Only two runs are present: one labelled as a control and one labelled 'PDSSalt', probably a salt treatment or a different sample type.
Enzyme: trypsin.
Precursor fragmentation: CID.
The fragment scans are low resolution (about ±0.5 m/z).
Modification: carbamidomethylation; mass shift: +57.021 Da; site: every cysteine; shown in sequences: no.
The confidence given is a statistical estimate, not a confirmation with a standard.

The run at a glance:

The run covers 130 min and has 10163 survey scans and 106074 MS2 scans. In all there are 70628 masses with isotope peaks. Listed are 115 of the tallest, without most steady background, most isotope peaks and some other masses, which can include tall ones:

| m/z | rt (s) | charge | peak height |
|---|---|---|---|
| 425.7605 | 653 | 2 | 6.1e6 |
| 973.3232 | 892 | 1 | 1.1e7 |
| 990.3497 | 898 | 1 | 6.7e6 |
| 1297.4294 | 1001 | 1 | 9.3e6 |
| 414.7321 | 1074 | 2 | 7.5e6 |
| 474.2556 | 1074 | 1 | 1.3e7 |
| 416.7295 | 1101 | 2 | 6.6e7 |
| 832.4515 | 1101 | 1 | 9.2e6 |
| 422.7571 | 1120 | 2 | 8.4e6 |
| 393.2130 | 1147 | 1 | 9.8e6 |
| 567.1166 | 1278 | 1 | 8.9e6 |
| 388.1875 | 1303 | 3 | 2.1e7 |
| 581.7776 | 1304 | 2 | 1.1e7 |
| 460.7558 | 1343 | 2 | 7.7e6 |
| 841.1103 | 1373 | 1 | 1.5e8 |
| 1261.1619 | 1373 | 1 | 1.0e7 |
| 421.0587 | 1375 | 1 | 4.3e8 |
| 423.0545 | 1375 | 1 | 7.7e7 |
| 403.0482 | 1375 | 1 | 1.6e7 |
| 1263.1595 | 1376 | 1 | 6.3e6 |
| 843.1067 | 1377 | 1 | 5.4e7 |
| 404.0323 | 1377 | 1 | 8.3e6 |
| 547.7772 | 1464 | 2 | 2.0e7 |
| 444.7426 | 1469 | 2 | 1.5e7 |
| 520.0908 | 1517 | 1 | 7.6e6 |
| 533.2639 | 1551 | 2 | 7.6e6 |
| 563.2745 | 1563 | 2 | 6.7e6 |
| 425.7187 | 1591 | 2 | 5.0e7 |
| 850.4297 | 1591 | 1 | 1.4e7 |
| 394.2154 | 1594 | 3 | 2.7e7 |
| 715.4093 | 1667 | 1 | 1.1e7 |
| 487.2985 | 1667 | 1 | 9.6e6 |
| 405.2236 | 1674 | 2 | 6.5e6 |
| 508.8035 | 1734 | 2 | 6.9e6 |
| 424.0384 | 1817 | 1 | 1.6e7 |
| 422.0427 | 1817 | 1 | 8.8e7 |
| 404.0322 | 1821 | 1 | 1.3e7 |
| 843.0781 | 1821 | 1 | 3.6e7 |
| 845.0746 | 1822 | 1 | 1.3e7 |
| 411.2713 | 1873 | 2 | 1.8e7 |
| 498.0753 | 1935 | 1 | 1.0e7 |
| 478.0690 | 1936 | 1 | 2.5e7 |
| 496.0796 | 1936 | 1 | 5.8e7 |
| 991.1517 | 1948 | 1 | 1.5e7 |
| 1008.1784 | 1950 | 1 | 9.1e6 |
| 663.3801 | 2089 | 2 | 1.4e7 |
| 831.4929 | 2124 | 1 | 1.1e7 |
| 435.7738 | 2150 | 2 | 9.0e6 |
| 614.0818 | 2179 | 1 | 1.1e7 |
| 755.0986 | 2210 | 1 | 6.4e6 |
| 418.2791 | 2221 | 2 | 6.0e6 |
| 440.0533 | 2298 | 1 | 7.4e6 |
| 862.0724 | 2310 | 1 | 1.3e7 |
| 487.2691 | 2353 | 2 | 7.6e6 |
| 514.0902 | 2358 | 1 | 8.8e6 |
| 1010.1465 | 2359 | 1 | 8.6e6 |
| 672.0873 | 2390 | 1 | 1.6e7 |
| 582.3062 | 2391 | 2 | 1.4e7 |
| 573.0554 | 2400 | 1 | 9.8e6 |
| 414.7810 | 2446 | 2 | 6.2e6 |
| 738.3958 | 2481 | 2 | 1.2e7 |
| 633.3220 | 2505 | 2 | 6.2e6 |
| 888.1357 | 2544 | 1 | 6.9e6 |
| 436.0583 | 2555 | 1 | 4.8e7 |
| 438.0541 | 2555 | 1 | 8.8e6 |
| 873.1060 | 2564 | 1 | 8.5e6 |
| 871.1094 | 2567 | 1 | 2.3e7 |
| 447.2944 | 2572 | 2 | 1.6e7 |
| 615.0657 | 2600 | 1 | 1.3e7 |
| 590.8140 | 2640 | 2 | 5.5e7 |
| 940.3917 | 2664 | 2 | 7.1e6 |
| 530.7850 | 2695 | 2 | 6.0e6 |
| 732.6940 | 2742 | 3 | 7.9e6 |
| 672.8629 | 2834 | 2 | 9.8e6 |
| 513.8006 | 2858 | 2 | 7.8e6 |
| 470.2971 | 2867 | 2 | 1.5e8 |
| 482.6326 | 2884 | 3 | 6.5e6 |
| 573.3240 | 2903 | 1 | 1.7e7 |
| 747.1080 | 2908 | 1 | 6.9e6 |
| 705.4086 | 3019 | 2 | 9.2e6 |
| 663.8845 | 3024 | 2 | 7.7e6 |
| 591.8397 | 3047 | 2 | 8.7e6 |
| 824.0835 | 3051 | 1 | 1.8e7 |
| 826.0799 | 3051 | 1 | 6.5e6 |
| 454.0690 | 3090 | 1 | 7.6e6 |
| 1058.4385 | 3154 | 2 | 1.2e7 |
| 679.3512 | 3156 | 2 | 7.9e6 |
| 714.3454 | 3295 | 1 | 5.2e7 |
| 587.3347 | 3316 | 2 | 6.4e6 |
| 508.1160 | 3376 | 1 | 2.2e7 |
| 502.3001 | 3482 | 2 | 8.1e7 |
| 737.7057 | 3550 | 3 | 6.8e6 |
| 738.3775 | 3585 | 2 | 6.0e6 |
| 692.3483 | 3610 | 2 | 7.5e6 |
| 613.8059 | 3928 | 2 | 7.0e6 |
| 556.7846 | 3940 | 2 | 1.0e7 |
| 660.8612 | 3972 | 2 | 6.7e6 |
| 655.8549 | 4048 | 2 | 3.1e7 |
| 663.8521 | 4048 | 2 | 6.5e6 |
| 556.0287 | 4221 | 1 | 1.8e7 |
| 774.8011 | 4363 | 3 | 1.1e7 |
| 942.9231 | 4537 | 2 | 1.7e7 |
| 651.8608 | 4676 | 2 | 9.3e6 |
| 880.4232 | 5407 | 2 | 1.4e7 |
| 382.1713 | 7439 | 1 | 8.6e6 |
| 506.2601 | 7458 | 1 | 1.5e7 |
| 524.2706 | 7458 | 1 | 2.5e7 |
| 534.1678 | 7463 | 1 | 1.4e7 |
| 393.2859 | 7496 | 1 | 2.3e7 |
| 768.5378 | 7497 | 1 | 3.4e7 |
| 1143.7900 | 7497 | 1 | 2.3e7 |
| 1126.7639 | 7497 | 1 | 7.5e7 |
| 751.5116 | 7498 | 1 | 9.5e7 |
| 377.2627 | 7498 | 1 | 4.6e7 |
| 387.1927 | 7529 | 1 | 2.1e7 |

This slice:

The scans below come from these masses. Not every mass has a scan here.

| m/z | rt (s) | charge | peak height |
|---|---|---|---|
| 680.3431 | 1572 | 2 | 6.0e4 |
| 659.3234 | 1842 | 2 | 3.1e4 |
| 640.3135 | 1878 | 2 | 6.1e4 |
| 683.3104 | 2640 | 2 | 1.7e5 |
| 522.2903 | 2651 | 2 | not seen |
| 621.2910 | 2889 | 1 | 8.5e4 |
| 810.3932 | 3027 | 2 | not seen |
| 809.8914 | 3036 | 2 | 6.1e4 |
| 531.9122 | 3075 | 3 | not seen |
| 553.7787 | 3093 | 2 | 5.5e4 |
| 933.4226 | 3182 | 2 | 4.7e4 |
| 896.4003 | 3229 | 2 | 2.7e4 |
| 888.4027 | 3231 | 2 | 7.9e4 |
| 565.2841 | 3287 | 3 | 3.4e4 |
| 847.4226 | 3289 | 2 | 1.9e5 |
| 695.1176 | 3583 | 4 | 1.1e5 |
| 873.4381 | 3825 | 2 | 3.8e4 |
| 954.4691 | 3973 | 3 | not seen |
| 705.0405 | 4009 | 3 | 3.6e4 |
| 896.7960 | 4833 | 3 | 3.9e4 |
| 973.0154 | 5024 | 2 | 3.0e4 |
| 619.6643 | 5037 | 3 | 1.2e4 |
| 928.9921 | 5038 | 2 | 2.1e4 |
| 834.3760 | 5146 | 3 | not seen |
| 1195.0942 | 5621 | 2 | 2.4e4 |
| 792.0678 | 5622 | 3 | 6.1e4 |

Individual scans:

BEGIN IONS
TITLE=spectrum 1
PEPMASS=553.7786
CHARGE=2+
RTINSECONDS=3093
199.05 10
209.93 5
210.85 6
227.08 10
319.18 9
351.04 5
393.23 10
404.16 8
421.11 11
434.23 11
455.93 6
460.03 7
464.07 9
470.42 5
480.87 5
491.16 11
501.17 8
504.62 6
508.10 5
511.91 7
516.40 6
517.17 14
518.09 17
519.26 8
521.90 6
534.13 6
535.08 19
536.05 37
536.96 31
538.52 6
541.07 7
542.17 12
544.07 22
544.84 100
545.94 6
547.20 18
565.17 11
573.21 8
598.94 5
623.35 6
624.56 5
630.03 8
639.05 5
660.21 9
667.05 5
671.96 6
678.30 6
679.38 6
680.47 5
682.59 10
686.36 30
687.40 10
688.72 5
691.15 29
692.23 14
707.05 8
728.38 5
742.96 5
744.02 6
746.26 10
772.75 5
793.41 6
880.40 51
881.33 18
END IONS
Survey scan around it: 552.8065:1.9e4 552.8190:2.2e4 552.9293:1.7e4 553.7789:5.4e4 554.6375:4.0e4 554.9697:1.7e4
Possible identities:
* LLSDLMDGSR: 0.99
Peak identities:
319.18 y3 +GSR
434.23 y4 +D
565.17 y5 +M
678.30 y6 +L
793.41 y7 +D
880.40 y8 +S
227.08 b2 +LL
542.17 b5 +SDL
547.20 y5-H2O
660.21 y6-H2O
199.05 a2
544.84 parent-H2O²⁺
881.33 y8 iso1

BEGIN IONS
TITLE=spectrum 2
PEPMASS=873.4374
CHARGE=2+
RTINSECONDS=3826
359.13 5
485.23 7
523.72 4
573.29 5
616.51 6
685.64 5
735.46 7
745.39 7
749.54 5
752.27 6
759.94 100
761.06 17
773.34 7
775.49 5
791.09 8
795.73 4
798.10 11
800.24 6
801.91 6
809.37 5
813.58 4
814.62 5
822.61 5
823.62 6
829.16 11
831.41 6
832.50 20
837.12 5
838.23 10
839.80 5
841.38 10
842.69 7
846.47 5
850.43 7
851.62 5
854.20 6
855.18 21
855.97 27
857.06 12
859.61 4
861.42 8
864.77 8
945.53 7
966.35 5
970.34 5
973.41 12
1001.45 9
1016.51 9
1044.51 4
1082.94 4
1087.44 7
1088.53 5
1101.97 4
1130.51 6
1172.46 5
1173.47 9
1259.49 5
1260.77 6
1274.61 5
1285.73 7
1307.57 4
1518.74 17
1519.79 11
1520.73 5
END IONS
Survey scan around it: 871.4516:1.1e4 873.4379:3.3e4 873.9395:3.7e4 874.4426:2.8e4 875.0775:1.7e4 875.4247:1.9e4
Possible identities:
* VQPFTEADLEELQAR: 0.99
Peak identities:
745.39 y6
973.41 y8 +DL
1044.51 y9 +A
1173.47 y10 +E
1274.61 y11 +T
1518.74 y13 +PF
759.94 y13²⁺
573.29 b5
773.34 b7 +EA
1001.45 b9 +DL
1130.51 b10 +E
1259.49 b11 +E
841.38 y7-NH3
1519.79 y13 iso1

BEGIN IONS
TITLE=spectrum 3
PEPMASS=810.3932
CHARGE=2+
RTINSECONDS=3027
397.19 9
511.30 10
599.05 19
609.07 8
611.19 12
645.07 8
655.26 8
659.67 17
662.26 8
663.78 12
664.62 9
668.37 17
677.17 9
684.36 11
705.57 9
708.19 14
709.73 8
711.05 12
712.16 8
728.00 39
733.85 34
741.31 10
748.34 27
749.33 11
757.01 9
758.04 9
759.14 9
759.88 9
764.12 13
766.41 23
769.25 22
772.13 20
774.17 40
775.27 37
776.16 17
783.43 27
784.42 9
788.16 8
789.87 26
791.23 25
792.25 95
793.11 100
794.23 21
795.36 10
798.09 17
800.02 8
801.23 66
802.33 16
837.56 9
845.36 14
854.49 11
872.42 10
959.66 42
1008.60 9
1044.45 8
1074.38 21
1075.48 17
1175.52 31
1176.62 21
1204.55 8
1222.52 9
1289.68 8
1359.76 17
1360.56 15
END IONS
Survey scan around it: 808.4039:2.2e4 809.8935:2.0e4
Possible identities:
* MQALTTQAYDVYSK via the M+1 peak: 0.99
Peak identities:
397.19 y3 +YSK
611.19 y5 +DV
1074.38 y9
1175.52 y10 +T
1359.76 y12 +AL
1222.52 b11
1204.55 b11-H2O
774.17 y6 or b7
845.36 y7 or b8
801.23 parent-H2O²⁺
1075.48 y9 iso1
1176.62 y10 iso1

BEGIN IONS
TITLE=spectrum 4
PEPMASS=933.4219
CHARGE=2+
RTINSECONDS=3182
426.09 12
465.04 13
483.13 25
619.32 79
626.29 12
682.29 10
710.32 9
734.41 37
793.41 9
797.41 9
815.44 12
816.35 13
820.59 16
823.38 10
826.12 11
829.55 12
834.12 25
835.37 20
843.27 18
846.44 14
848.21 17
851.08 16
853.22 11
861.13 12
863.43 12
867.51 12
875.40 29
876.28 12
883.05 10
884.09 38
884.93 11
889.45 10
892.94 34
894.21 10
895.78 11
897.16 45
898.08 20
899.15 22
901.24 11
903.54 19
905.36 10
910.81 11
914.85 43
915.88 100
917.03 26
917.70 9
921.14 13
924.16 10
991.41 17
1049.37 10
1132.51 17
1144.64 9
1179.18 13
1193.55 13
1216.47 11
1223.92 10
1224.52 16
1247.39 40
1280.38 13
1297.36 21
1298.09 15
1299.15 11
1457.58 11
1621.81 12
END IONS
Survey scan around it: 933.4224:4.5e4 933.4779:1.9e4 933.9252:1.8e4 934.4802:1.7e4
Possible identities:
* LLEDDSSDQEDPLYAR: 0.99
Peak identities:
619.32 y5
734.41 y6 +D
863.43 y7 +E
991.41 y8 +Q
1193.55 y10 +SD
820.59 y14²⁺
875.40 b8
1132.51 b10 +QE
1247.39 b11 +D
1457.58 b13 +PL
846.44 y7-NH3
876.28 b8 iso1

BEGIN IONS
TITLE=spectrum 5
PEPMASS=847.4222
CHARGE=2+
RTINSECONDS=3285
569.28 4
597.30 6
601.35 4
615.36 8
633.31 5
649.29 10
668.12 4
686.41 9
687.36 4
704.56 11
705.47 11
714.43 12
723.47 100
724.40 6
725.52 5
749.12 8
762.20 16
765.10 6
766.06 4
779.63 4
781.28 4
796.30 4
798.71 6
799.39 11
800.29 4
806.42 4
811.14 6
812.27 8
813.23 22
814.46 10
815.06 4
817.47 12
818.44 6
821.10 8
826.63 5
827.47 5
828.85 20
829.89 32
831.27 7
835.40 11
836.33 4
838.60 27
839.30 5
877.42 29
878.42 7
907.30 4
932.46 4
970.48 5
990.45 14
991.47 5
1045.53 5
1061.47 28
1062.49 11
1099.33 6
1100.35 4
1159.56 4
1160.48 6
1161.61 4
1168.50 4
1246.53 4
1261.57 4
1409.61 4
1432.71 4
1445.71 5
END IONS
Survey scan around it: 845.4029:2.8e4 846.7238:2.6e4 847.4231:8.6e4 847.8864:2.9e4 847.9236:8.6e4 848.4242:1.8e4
Possible identities:
* FTPSTVAIDLNSGESR: 0.99
Peak identities:
649.29 y6
877.42 y8 +DL
990.45 y9 +I
1061.47 y10 +A
1261.57 y12 +TV
1445.71 y14 +PS
723.47 y14²⁺
633.31 b6
817.47 b8 +AI
932.46 b9 +D
1045.53 b10 +L
1159.56 b11 +N
1246.53 b12 +S
1432.71 b14 +GE
714.43 y14-H2O²⁺
615.36 b6-H2O
686.41 b7-H2O
799.39 b8-H2O
838.60 parent-H2O²⁺
800.29 b8-H2O iso1
818.44 b8 iso1
878.42 y8 iso1
991.47 y9 iso1
1062.49 y10 iso1

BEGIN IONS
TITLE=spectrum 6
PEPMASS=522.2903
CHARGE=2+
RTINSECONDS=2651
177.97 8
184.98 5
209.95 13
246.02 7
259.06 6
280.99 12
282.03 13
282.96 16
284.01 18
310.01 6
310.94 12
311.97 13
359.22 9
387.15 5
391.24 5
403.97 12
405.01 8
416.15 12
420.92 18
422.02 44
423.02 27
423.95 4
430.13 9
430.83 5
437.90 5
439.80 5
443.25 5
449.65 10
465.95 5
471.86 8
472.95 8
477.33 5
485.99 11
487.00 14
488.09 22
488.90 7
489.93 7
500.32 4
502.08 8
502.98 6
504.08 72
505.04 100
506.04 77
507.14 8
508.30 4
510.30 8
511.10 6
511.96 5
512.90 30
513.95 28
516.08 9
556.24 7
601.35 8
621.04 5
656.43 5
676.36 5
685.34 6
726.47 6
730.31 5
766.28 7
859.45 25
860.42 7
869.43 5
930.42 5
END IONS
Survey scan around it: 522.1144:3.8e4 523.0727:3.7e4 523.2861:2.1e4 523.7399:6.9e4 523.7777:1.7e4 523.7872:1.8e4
Possible identities:
* LAEELELAR: 0.99
Peak identities:
246.02 y2 +AR
359.22 y3 +L
488.09 y4 +E
601.35 y5 +L
730.31 y6 +E
859.45 y7 +E
430.13 y7²⁺
930.42 y8 +A
184.98 b2 +LA
443.25 b4 +EE
556.24 b5 +L
685.34 b6 +E
869.43 b8 +LA
512.90 parent-H2O²⁺
488.90 y4 iso1
860.42 y7 iso1

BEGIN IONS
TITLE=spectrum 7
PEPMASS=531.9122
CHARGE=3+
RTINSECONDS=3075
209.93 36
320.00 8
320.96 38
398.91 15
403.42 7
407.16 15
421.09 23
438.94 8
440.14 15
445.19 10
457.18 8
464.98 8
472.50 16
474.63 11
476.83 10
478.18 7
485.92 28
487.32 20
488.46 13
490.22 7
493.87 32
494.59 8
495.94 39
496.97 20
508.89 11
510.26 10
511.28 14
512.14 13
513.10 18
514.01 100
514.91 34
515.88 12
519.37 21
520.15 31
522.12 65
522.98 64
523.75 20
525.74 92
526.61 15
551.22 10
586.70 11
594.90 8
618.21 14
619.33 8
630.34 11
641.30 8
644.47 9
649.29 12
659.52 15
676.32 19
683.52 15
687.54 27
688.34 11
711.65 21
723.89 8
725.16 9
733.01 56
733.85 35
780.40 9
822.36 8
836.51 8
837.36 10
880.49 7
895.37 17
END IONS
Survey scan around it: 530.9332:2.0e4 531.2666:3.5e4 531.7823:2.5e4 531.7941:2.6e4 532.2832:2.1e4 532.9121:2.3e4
Possible identities:
* KLGDHFDMDLMDR via the M+1 peak: 0.99
Peak identities:
421.09 y3 +MDR
649.29 y5 +DL
780.40 y6 +M
895.37 y7 +D
522.12 y8²⁺ +F
676.32 y11²⁺ +GDH
733.01 y12²⁺ +L
551.22 b5
407.16 b7²⁺ +FD
586.70 b10²⁺ +MDL
525.74 parent-H2O³⁺

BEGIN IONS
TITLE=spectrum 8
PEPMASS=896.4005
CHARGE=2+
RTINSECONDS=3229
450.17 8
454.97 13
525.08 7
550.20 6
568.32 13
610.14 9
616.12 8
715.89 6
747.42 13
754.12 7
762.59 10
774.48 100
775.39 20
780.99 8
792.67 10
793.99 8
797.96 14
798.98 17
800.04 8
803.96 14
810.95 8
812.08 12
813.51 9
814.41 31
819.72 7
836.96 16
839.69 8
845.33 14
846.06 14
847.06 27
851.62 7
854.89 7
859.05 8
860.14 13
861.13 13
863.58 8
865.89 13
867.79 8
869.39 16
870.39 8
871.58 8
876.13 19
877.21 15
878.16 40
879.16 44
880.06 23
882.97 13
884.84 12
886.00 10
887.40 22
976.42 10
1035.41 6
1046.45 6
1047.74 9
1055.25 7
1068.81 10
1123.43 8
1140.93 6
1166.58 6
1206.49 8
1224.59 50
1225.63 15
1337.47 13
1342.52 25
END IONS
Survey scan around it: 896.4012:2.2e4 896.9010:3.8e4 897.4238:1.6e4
Possible identities:
* DEPLITM(+15.99)DNPEDTGTK: 0.90
Peak identities:
747.42 y7
976.42 y9 +DN
1123.43 y10 +M(+15.99)
1224.59 y11 +T
1337.47 y12 +I
774.48 y14²⁺ +PL
568.32 b5
1206.49 y11-H2O
550.20 b5-H2O
887.40 parent-H2O²⁺
1225.63 y11 iso1

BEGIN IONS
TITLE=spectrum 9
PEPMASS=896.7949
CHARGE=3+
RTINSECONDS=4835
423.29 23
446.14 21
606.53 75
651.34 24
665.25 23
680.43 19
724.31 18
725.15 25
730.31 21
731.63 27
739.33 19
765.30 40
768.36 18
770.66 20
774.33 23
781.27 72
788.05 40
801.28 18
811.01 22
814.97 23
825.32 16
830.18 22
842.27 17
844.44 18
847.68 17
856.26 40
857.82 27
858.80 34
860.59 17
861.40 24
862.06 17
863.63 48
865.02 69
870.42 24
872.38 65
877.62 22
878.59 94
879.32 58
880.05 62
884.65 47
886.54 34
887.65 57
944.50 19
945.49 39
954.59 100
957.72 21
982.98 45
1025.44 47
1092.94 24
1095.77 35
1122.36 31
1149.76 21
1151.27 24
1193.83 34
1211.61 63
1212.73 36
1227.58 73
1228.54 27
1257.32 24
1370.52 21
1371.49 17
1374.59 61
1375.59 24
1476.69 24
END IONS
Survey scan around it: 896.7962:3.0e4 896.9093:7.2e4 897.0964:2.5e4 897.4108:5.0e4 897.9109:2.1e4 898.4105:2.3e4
Possible identities:
* IGHSNQGNNMYLFPGIGLGTLLSGAR via the M+1 peak: 0.90
Peak identities:
774.33 y8
887.65 y9 +L
944.50 y10 +G
1211.61 y13 +PGI
606.53 y13²⁺
858.80 y25³⁺
665.25 b12²⁺
1476.69 b13 +F
739.33 b13²⁺
872.38 b16²⁺ +PGI
957.72 b18²⁺ +GL
1092.94 b21²⁺ +GTL
1149.76 b22²⁺ +L
1257.32 b25²⁺ +SGA
870.42 y9-NH3
863.63 b16-H2O²⁺
1212.73 y13 iso1

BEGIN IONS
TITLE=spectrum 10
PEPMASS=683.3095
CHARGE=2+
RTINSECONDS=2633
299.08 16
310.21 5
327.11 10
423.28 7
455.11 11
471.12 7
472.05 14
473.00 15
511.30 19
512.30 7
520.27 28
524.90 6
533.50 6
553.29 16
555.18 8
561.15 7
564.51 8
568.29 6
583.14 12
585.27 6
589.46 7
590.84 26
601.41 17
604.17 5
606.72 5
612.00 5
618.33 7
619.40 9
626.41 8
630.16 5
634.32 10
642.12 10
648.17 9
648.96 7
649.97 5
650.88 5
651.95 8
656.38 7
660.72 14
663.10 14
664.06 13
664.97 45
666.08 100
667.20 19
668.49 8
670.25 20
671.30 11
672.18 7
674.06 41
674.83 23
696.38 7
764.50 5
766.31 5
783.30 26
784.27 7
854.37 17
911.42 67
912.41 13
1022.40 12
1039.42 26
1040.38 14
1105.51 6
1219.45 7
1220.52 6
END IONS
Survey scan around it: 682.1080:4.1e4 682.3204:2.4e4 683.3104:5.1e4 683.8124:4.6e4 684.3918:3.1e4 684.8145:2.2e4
Possible identities:
* YYQGAIDNMYK: 0.99
Peak identities:
310.21 y2 +YK
555.18 y4 +NM
670.25 y5 +D
783.30 y6 +I
854.37 y7 +A
911.42 y8 +G
1039.42 y9 +Q
520.27 y9²⁺
327.11 b2 +YY
455.11 b3 +Q
583.14 b5 +GA
696.38 b6 +I
1219.45 b10
766.31 y6-NH3
1022.40 y9-NH3
299.08 a2
674.06 parent-H2O²⁺
671.30 y5 iso1
784.27 y6 iso1
912.41 y8 iso1
1040.38 y9 iso1
1220.52 b10 iso1

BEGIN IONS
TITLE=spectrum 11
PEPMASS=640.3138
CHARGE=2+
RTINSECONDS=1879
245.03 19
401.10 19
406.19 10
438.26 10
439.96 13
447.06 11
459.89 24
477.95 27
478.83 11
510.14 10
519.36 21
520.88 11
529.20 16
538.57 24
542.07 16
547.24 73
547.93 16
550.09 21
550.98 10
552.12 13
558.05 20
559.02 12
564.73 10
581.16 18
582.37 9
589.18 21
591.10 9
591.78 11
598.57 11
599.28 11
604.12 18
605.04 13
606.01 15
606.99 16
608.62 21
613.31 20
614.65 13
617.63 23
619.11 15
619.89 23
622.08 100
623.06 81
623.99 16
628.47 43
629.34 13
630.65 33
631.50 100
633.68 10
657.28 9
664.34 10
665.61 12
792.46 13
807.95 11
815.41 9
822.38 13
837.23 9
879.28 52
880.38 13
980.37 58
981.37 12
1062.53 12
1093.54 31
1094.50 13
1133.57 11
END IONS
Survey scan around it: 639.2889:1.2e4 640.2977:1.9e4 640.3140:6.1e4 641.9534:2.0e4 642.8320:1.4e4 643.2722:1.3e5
Possible identities:
* SVITSQDEAMAK: 0.99
Peak identities:
664.34 y6
792.46 y7 +Q
879.28 y8 +S
980.37 y9 +T
1093.54 y10 +I
547.24 y10²⁺
401.10 b4
1062.53 b10
1133.57 b11 +A
599.28 b6-NH3
631.50 parent-H2O²⁺
880.38 y8 iso1
981.37 y9 iso1
1094.50 y10 iso1

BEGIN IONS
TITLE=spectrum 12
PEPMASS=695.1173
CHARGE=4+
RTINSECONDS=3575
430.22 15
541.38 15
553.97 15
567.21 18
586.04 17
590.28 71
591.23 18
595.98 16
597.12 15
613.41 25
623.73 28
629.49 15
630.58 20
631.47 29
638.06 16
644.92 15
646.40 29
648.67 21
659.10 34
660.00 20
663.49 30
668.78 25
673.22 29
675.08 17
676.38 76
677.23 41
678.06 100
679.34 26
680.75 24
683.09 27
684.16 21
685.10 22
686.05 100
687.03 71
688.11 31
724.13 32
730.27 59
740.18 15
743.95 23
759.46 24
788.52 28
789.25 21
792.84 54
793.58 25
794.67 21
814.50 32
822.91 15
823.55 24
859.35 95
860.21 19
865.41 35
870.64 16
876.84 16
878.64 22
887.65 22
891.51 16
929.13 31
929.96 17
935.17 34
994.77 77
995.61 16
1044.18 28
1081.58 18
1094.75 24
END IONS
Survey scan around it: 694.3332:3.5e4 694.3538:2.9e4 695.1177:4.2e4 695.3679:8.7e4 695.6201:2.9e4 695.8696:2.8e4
Possible identities:
* ALNDQHVLLEGTLLKPNMVTPGSDSK: 0.99
Peak identities:
590.28 y6
743.95 y14²⁺
822.91 y16²⁺ +GT
887.65 y17²⁺ +E
865.41 y24³⁺
679.34 b6
891.51 b8 +VL
595.98 b11²⁺ +LEG
646.40 b12²⁺ +T
759.46 b14²⁺ +LL
929.13 b17²⁺ +KPN
994.77 b18²⁺ +M
663.49 b18³⁺
1044.18 b19²⁺ +V
1094.75 b20²⁺ +T
730.27 b20³⁺
591.23 y6 iso1

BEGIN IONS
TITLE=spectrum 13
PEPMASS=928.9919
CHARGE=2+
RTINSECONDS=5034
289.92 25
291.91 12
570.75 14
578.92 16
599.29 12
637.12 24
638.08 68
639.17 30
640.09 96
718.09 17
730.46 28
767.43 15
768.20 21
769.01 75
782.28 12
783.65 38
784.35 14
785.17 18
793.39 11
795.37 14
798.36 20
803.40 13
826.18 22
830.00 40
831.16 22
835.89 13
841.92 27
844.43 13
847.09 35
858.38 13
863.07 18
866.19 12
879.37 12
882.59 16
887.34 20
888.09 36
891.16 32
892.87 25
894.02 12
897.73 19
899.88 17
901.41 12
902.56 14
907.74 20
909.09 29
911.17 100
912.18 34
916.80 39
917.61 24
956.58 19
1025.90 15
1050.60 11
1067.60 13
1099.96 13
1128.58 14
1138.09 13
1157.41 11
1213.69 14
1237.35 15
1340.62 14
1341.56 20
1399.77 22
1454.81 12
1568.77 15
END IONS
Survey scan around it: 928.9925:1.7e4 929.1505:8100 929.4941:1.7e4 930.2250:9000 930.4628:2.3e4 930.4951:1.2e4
Possible identities:
* VVEMGGAQEILNVLEGAK: 0.90
Peak identities:
730.46 y7
956.58 y9 +IL
1213.69 y11 +QE
1341.56 y13 +GA
830.00 y16²⁺ +EMG
879.37 y17²⁺ +V
901.41 b9
1340.62 b13
599.29 y6-NH3
1067.60 y10-H2O

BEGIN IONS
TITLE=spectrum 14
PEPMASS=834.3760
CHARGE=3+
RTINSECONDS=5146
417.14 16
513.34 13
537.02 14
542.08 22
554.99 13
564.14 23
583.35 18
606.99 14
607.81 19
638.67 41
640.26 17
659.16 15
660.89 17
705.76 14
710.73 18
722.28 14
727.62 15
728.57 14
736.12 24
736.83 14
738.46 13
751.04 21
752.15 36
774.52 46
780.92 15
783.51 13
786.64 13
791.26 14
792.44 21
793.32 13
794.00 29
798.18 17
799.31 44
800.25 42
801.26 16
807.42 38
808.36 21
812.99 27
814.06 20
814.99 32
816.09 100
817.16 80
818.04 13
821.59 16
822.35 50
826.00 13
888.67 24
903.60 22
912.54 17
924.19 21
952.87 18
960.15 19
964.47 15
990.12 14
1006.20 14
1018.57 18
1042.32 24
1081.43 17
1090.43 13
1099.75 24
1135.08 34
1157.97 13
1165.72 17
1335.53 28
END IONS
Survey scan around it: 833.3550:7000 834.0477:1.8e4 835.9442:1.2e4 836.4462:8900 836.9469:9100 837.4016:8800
Possible identities:
* AAAGGGGAGGFEGGFGNPFEDIFNAGR via the M+1 peak: 0.70
* AAAGGGGAGGFEGGFGN(+0.98)PFEDIFNAGR: 0.15
* other: 0.15
A deamidated peptide is hard to tell from a heavier isotope of the unmodified one.
Peak identities for the leading candidate:
417.14 y4
564.14 y5 +F
792.44 y7 +DI
1165.72 y10 +PFE
799.31 y15²⁺
513.34 b8
774.52 b11 +GGF
1335.53 b17
912.54 b21²⁺
1099.75 b24²⁺ +IFN
1135.08 b25²⁺ +A
793.32 y7 iso1

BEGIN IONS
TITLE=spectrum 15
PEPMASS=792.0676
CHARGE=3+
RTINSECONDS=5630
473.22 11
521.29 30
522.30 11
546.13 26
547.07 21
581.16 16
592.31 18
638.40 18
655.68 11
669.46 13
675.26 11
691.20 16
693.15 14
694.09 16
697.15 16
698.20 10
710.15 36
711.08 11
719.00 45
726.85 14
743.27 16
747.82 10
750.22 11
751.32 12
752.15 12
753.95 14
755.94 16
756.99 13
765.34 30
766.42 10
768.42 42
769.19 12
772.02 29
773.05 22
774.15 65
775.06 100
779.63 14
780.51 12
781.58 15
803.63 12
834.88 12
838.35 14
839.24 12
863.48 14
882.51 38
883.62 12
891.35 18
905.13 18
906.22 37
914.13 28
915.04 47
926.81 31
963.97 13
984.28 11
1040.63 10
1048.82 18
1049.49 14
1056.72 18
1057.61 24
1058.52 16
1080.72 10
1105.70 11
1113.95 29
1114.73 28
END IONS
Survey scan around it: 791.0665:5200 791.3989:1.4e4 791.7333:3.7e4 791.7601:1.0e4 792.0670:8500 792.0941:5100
Possible identities:
* FEAVVPFMGESVTDGTLANFLK via the M+2 peak: 0.60
* ASSSSSSATRLRHYDVFLSFR: 0.10
* other: 0.30
Different peptides fit this precursor.
Peak identities for the leading candidate:
521.29 y4
592.31 y5 +A
863.48 y8 +GTL
914.13 y17²⁺
1048.82 y20²⁺ +AVV
546.13 b5
926.81 b18²⁺
775.06 b15-H2O²⁺
522.30 y4 iso1

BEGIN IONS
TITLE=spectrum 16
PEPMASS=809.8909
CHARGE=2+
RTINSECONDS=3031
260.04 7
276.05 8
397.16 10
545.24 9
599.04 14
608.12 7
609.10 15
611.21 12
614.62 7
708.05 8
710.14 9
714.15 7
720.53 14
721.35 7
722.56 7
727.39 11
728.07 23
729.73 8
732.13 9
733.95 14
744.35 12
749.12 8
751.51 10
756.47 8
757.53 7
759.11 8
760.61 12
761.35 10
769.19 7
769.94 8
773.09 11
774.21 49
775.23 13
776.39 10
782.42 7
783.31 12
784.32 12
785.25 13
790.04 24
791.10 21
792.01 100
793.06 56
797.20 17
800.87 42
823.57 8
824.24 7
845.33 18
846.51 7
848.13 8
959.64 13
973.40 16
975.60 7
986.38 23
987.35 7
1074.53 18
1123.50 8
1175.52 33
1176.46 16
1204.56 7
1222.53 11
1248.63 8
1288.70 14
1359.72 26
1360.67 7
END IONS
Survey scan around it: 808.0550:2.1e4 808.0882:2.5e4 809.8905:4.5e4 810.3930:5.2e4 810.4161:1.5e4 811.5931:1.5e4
Possible identities:
* MQALTTQAYDVYSK: 0.99
Peak identities:
397.16 y3 +YSK
611.21 y5 +DV
774.21 y6 +Y
973.40 y8 +QA
1074.53 y9 +T
1175.52 y10 +T
1288.70 y11 +L
1359.72 y12 +A
744.35 y13²⁺ +Q
260.04 b2 +MQ
545.24 b5 +ALT
1123.50 b10
1222.53 b11 +V
1204.56 b11-H2O
845.33 y7 or b8
800.87 parent-H2O²⁺
775.23 y6 iso1
1176.46 y10 iso1
1360.67 y12 iso1

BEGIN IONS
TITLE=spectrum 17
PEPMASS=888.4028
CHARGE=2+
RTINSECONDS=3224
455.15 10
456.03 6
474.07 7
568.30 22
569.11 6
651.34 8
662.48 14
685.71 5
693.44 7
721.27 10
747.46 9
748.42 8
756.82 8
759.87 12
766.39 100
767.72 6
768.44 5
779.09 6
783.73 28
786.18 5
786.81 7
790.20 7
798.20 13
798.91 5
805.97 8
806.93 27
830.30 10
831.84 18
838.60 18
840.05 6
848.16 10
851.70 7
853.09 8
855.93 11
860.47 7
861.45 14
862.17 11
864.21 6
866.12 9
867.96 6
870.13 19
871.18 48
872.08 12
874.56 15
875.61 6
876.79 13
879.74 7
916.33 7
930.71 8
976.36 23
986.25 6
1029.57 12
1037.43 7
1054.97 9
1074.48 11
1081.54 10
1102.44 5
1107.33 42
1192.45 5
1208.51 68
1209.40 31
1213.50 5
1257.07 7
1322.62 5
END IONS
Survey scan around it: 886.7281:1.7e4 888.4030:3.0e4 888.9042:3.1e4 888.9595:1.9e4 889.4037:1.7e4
Against scan 8, the neutral mass is about 16.00 Da lighter. The peaks in common include scan 8's b5, y7 and y9. Moved by the same mass, divided by the ion's charge: that scan's y10 to 1107.33, y11 to 1208.51, y14²⁺ to 766.39.
Possible identities:
* DEPLITMDNPEDTGTK: 0.90
Peak identities:
747.46 y7
861.45 y8 +N
976.36 y9 +D
1107.33 y10 +M
1208.51 y11 +T
766.39 y14²⁺ +PLI
455.15 b4
568.30 b5 +I
1029.57 b9
651.34 b6-H2O
569.11 b5 iso1
1209.40 y11 iso1

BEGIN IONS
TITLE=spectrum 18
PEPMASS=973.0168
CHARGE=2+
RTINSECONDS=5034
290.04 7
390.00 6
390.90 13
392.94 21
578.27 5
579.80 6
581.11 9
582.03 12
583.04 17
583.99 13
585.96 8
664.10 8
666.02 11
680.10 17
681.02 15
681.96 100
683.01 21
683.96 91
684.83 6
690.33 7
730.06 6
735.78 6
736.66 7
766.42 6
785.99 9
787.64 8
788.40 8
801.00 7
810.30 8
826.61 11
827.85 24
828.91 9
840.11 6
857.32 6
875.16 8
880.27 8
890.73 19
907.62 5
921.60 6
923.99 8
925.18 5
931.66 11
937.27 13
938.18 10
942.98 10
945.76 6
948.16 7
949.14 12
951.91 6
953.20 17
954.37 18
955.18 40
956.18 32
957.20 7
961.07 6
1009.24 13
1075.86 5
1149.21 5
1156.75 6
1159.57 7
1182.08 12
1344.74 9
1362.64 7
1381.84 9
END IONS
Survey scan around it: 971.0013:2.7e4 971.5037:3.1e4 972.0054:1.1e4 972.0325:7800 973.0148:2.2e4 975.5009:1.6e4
Possible identities: unidentified

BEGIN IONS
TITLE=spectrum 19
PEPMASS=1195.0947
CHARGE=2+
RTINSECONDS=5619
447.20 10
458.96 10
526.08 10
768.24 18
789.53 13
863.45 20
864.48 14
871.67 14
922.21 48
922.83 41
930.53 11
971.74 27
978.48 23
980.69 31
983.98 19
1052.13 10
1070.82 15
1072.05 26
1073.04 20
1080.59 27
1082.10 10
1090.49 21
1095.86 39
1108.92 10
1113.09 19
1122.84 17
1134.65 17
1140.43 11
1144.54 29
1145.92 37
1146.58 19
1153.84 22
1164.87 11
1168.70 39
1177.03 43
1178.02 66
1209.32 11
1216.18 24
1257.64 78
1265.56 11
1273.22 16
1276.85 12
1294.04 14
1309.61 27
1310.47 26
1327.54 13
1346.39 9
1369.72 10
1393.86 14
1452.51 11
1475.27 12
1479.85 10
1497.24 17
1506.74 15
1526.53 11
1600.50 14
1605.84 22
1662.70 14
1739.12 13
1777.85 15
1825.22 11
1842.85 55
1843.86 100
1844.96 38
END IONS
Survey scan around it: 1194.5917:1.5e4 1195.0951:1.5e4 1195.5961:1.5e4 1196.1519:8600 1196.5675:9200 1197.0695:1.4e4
Possible identities:
* FEAVVPFM(+15.99)GESVTDGTLANFLK via the M+1 peak: 0.70
* other: 0.30
Peak identities:
863.45 y8
978.48 y9 +D
1265.56 y12 +SVT
1842.85 y17
922.21 y17²⁺
971.74 y18²⁺ +V
447.20 b4
1309.61 b12
864.48 y8 iso1
1310.47 b12 iso1

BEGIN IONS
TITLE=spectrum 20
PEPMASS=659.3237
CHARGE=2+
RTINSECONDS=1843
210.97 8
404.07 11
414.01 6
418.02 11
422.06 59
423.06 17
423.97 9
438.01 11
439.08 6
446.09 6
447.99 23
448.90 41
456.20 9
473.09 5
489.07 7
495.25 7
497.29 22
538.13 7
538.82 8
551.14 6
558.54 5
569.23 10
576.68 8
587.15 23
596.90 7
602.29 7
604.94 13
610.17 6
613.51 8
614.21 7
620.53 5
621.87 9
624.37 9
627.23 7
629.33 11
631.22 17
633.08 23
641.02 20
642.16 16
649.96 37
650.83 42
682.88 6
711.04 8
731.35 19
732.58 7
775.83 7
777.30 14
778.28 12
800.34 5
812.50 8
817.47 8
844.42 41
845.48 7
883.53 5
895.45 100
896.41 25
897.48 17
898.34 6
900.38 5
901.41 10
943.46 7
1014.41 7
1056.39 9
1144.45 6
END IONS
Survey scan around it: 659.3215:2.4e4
Possible identities:
* GSETVLGNAANER: 0.99
Peak identities:
418.02 y3 +NER
489.07 y4 +A
731.35 y7 +GNA
844.42 y8 +L
943.46 y9 +V
631.22 y12²⁺ +SET
587.15 b6
900.38 b10
1014.41 b11 +N
621.87 y12-H2O²⁺
456.20 b5-H2O
569.23 b6-H2O
446.09 a5
649.96 parent-H2O²⁺
845.48 y8 iso1

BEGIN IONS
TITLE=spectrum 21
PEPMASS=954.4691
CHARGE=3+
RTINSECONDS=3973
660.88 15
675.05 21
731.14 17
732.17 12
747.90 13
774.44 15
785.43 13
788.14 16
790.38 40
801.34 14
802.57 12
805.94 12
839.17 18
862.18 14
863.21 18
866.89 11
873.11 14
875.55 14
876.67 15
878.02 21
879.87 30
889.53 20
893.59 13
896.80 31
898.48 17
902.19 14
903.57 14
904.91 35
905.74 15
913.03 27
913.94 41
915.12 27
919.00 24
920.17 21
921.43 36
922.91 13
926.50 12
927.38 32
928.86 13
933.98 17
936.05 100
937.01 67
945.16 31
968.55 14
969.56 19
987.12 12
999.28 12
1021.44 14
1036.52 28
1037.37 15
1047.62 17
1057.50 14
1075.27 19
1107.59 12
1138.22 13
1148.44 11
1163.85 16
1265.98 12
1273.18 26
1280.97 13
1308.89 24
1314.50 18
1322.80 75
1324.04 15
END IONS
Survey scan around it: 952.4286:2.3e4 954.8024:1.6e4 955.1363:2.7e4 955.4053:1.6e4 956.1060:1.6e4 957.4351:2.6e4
Possible identities:
* AVLINAGQANAATGDAGYQDAVDSAEAVAK: 0.60
* other: 0.40
Peak identities:
790.38 y8
889.53 y9 +V
1075.27 y11 +DA
747.90 y15²⁺
987.12 b21²⁺
1036.52 b22²⁺ +V
1273.18 b27²⁺
1322.80 b28²⁺ +V

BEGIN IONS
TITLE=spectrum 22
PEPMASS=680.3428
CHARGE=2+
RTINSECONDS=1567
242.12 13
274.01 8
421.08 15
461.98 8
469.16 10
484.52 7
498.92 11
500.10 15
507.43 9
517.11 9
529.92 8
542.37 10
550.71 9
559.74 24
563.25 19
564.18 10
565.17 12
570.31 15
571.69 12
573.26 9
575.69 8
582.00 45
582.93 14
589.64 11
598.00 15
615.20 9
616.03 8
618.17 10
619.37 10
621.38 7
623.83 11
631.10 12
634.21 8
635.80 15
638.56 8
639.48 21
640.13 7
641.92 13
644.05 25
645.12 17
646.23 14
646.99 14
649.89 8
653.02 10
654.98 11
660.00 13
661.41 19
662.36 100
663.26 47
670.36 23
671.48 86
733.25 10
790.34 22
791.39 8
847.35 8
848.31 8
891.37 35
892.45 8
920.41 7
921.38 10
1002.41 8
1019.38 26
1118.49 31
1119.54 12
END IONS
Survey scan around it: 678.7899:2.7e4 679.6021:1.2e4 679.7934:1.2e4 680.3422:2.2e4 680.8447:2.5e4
Possible identities:
* IQVQTGNCGQVR: 0.99
Peak identities:
733.25 y6
790.34 y7 +G
891.37 y8 +T
1019.38 y9 +Q
1118.49 y10 +V
559.74 y10²⁺
623.83 y11²⁺ +Q
242.12 b2 +IQ
469.16 b4 +VQ
570.31 b5 +T
1002.41 y9-NH3
542.37 a5
671.48 parent-H2O²⁺
791.39 y7 iso1
892.45 y8 iso1
1119.54 y10 iso1

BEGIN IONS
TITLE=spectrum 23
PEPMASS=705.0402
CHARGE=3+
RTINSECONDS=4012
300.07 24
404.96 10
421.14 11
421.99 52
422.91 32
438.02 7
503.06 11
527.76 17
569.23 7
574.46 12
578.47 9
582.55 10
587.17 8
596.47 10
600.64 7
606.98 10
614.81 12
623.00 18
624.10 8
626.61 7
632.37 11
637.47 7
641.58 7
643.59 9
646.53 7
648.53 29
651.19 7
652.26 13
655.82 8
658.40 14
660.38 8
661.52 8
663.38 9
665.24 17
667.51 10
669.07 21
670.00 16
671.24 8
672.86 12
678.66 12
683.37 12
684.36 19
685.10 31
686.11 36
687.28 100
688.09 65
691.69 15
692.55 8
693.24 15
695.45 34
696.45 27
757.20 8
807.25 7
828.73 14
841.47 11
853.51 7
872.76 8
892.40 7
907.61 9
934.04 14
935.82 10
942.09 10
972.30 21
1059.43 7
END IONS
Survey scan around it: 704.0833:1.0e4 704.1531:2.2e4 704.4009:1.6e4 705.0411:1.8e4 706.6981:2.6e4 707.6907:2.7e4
Possible identities:
* VAPNYHLYTPAEVEAVIAR: 0.90
Peak identities:
658.40 y6
527.76 y10²⁺
578.47 y11²⁺ +T
972.30 y17²⁺
648.53 y17³⁺
1059.43 b9
614.81 b11²⁺ +PA
828.73 b15²⁺
665.24 b6-NH3

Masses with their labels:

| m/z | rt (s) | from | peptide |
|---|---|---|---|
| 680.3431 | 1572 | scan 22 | IQVQTGNCGQVR |
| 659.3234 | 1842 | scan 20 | GSETVLGNAANER |
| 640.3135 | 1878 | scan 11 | SVITSQDEAMAK |
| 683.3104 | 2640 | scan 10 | YYQGAIDNMYK |
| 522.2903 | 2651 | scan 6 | LAEELELAR |
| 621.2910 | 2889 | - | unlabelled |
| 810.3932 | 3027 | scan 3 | MQALTTQAYDVYSK via the M+1 peak |
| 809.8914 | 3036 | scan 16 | MQALTTQAYDVYSK |
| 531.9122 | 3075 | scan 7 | KLGDHFDMDLMDR via the M+1 peak |
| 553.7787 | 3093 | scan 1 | LLSDLMDGSR |
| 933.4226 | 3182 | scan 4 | LLEDDSSDQEDPLYAR |
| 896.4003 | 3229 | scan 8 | DEPLITM(+15.99)DNPEDTGTK |
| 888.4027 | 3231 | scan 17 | DEPLITMDNPEDTGTK |
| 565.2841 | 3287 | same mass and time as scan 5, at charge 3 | FTPSTVAIDLNSGESR |
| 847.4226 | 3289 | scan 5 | FTPSTVAIDLNSGESR |
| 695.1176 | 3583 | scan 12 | ALNDQHVLLEGTLLKPNMVTPGSDSK |
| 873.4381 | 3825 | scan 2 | VQPFTEADLEELQAR |
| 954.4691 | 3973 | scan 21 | AVLINAGQANAATGDAGYQDAVDSAEAVAK (uncertain) |
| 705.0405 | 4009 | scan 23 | VAPNYHLYTPAEVEAVIAR |
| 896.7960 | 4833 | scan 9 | IGHSNQGNNMYLFPGIGLGTLLSGAR via the M+1 peak |
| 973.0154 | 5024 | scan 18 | unlabelled |
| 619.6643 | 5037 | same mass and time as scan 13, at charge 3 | VVEMGGAQEILNVLEGAK |
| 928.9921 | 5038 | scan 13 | VVEMGGAQEILNVLEGAK |
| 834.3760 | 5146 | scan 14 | AAAGGGGAGGFEGGFGNPFEDIFNAGR via the M+1 peak (uncertain) |
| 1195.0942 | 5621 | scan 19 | FEAVVPFM(+15.99)GESVTDGTLANFLK via the M+1 peak (uncertain) |
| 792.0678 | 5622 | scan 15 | FEAVVPFMGESVTDGTLANFLK via the M+2 peak (uncertain) |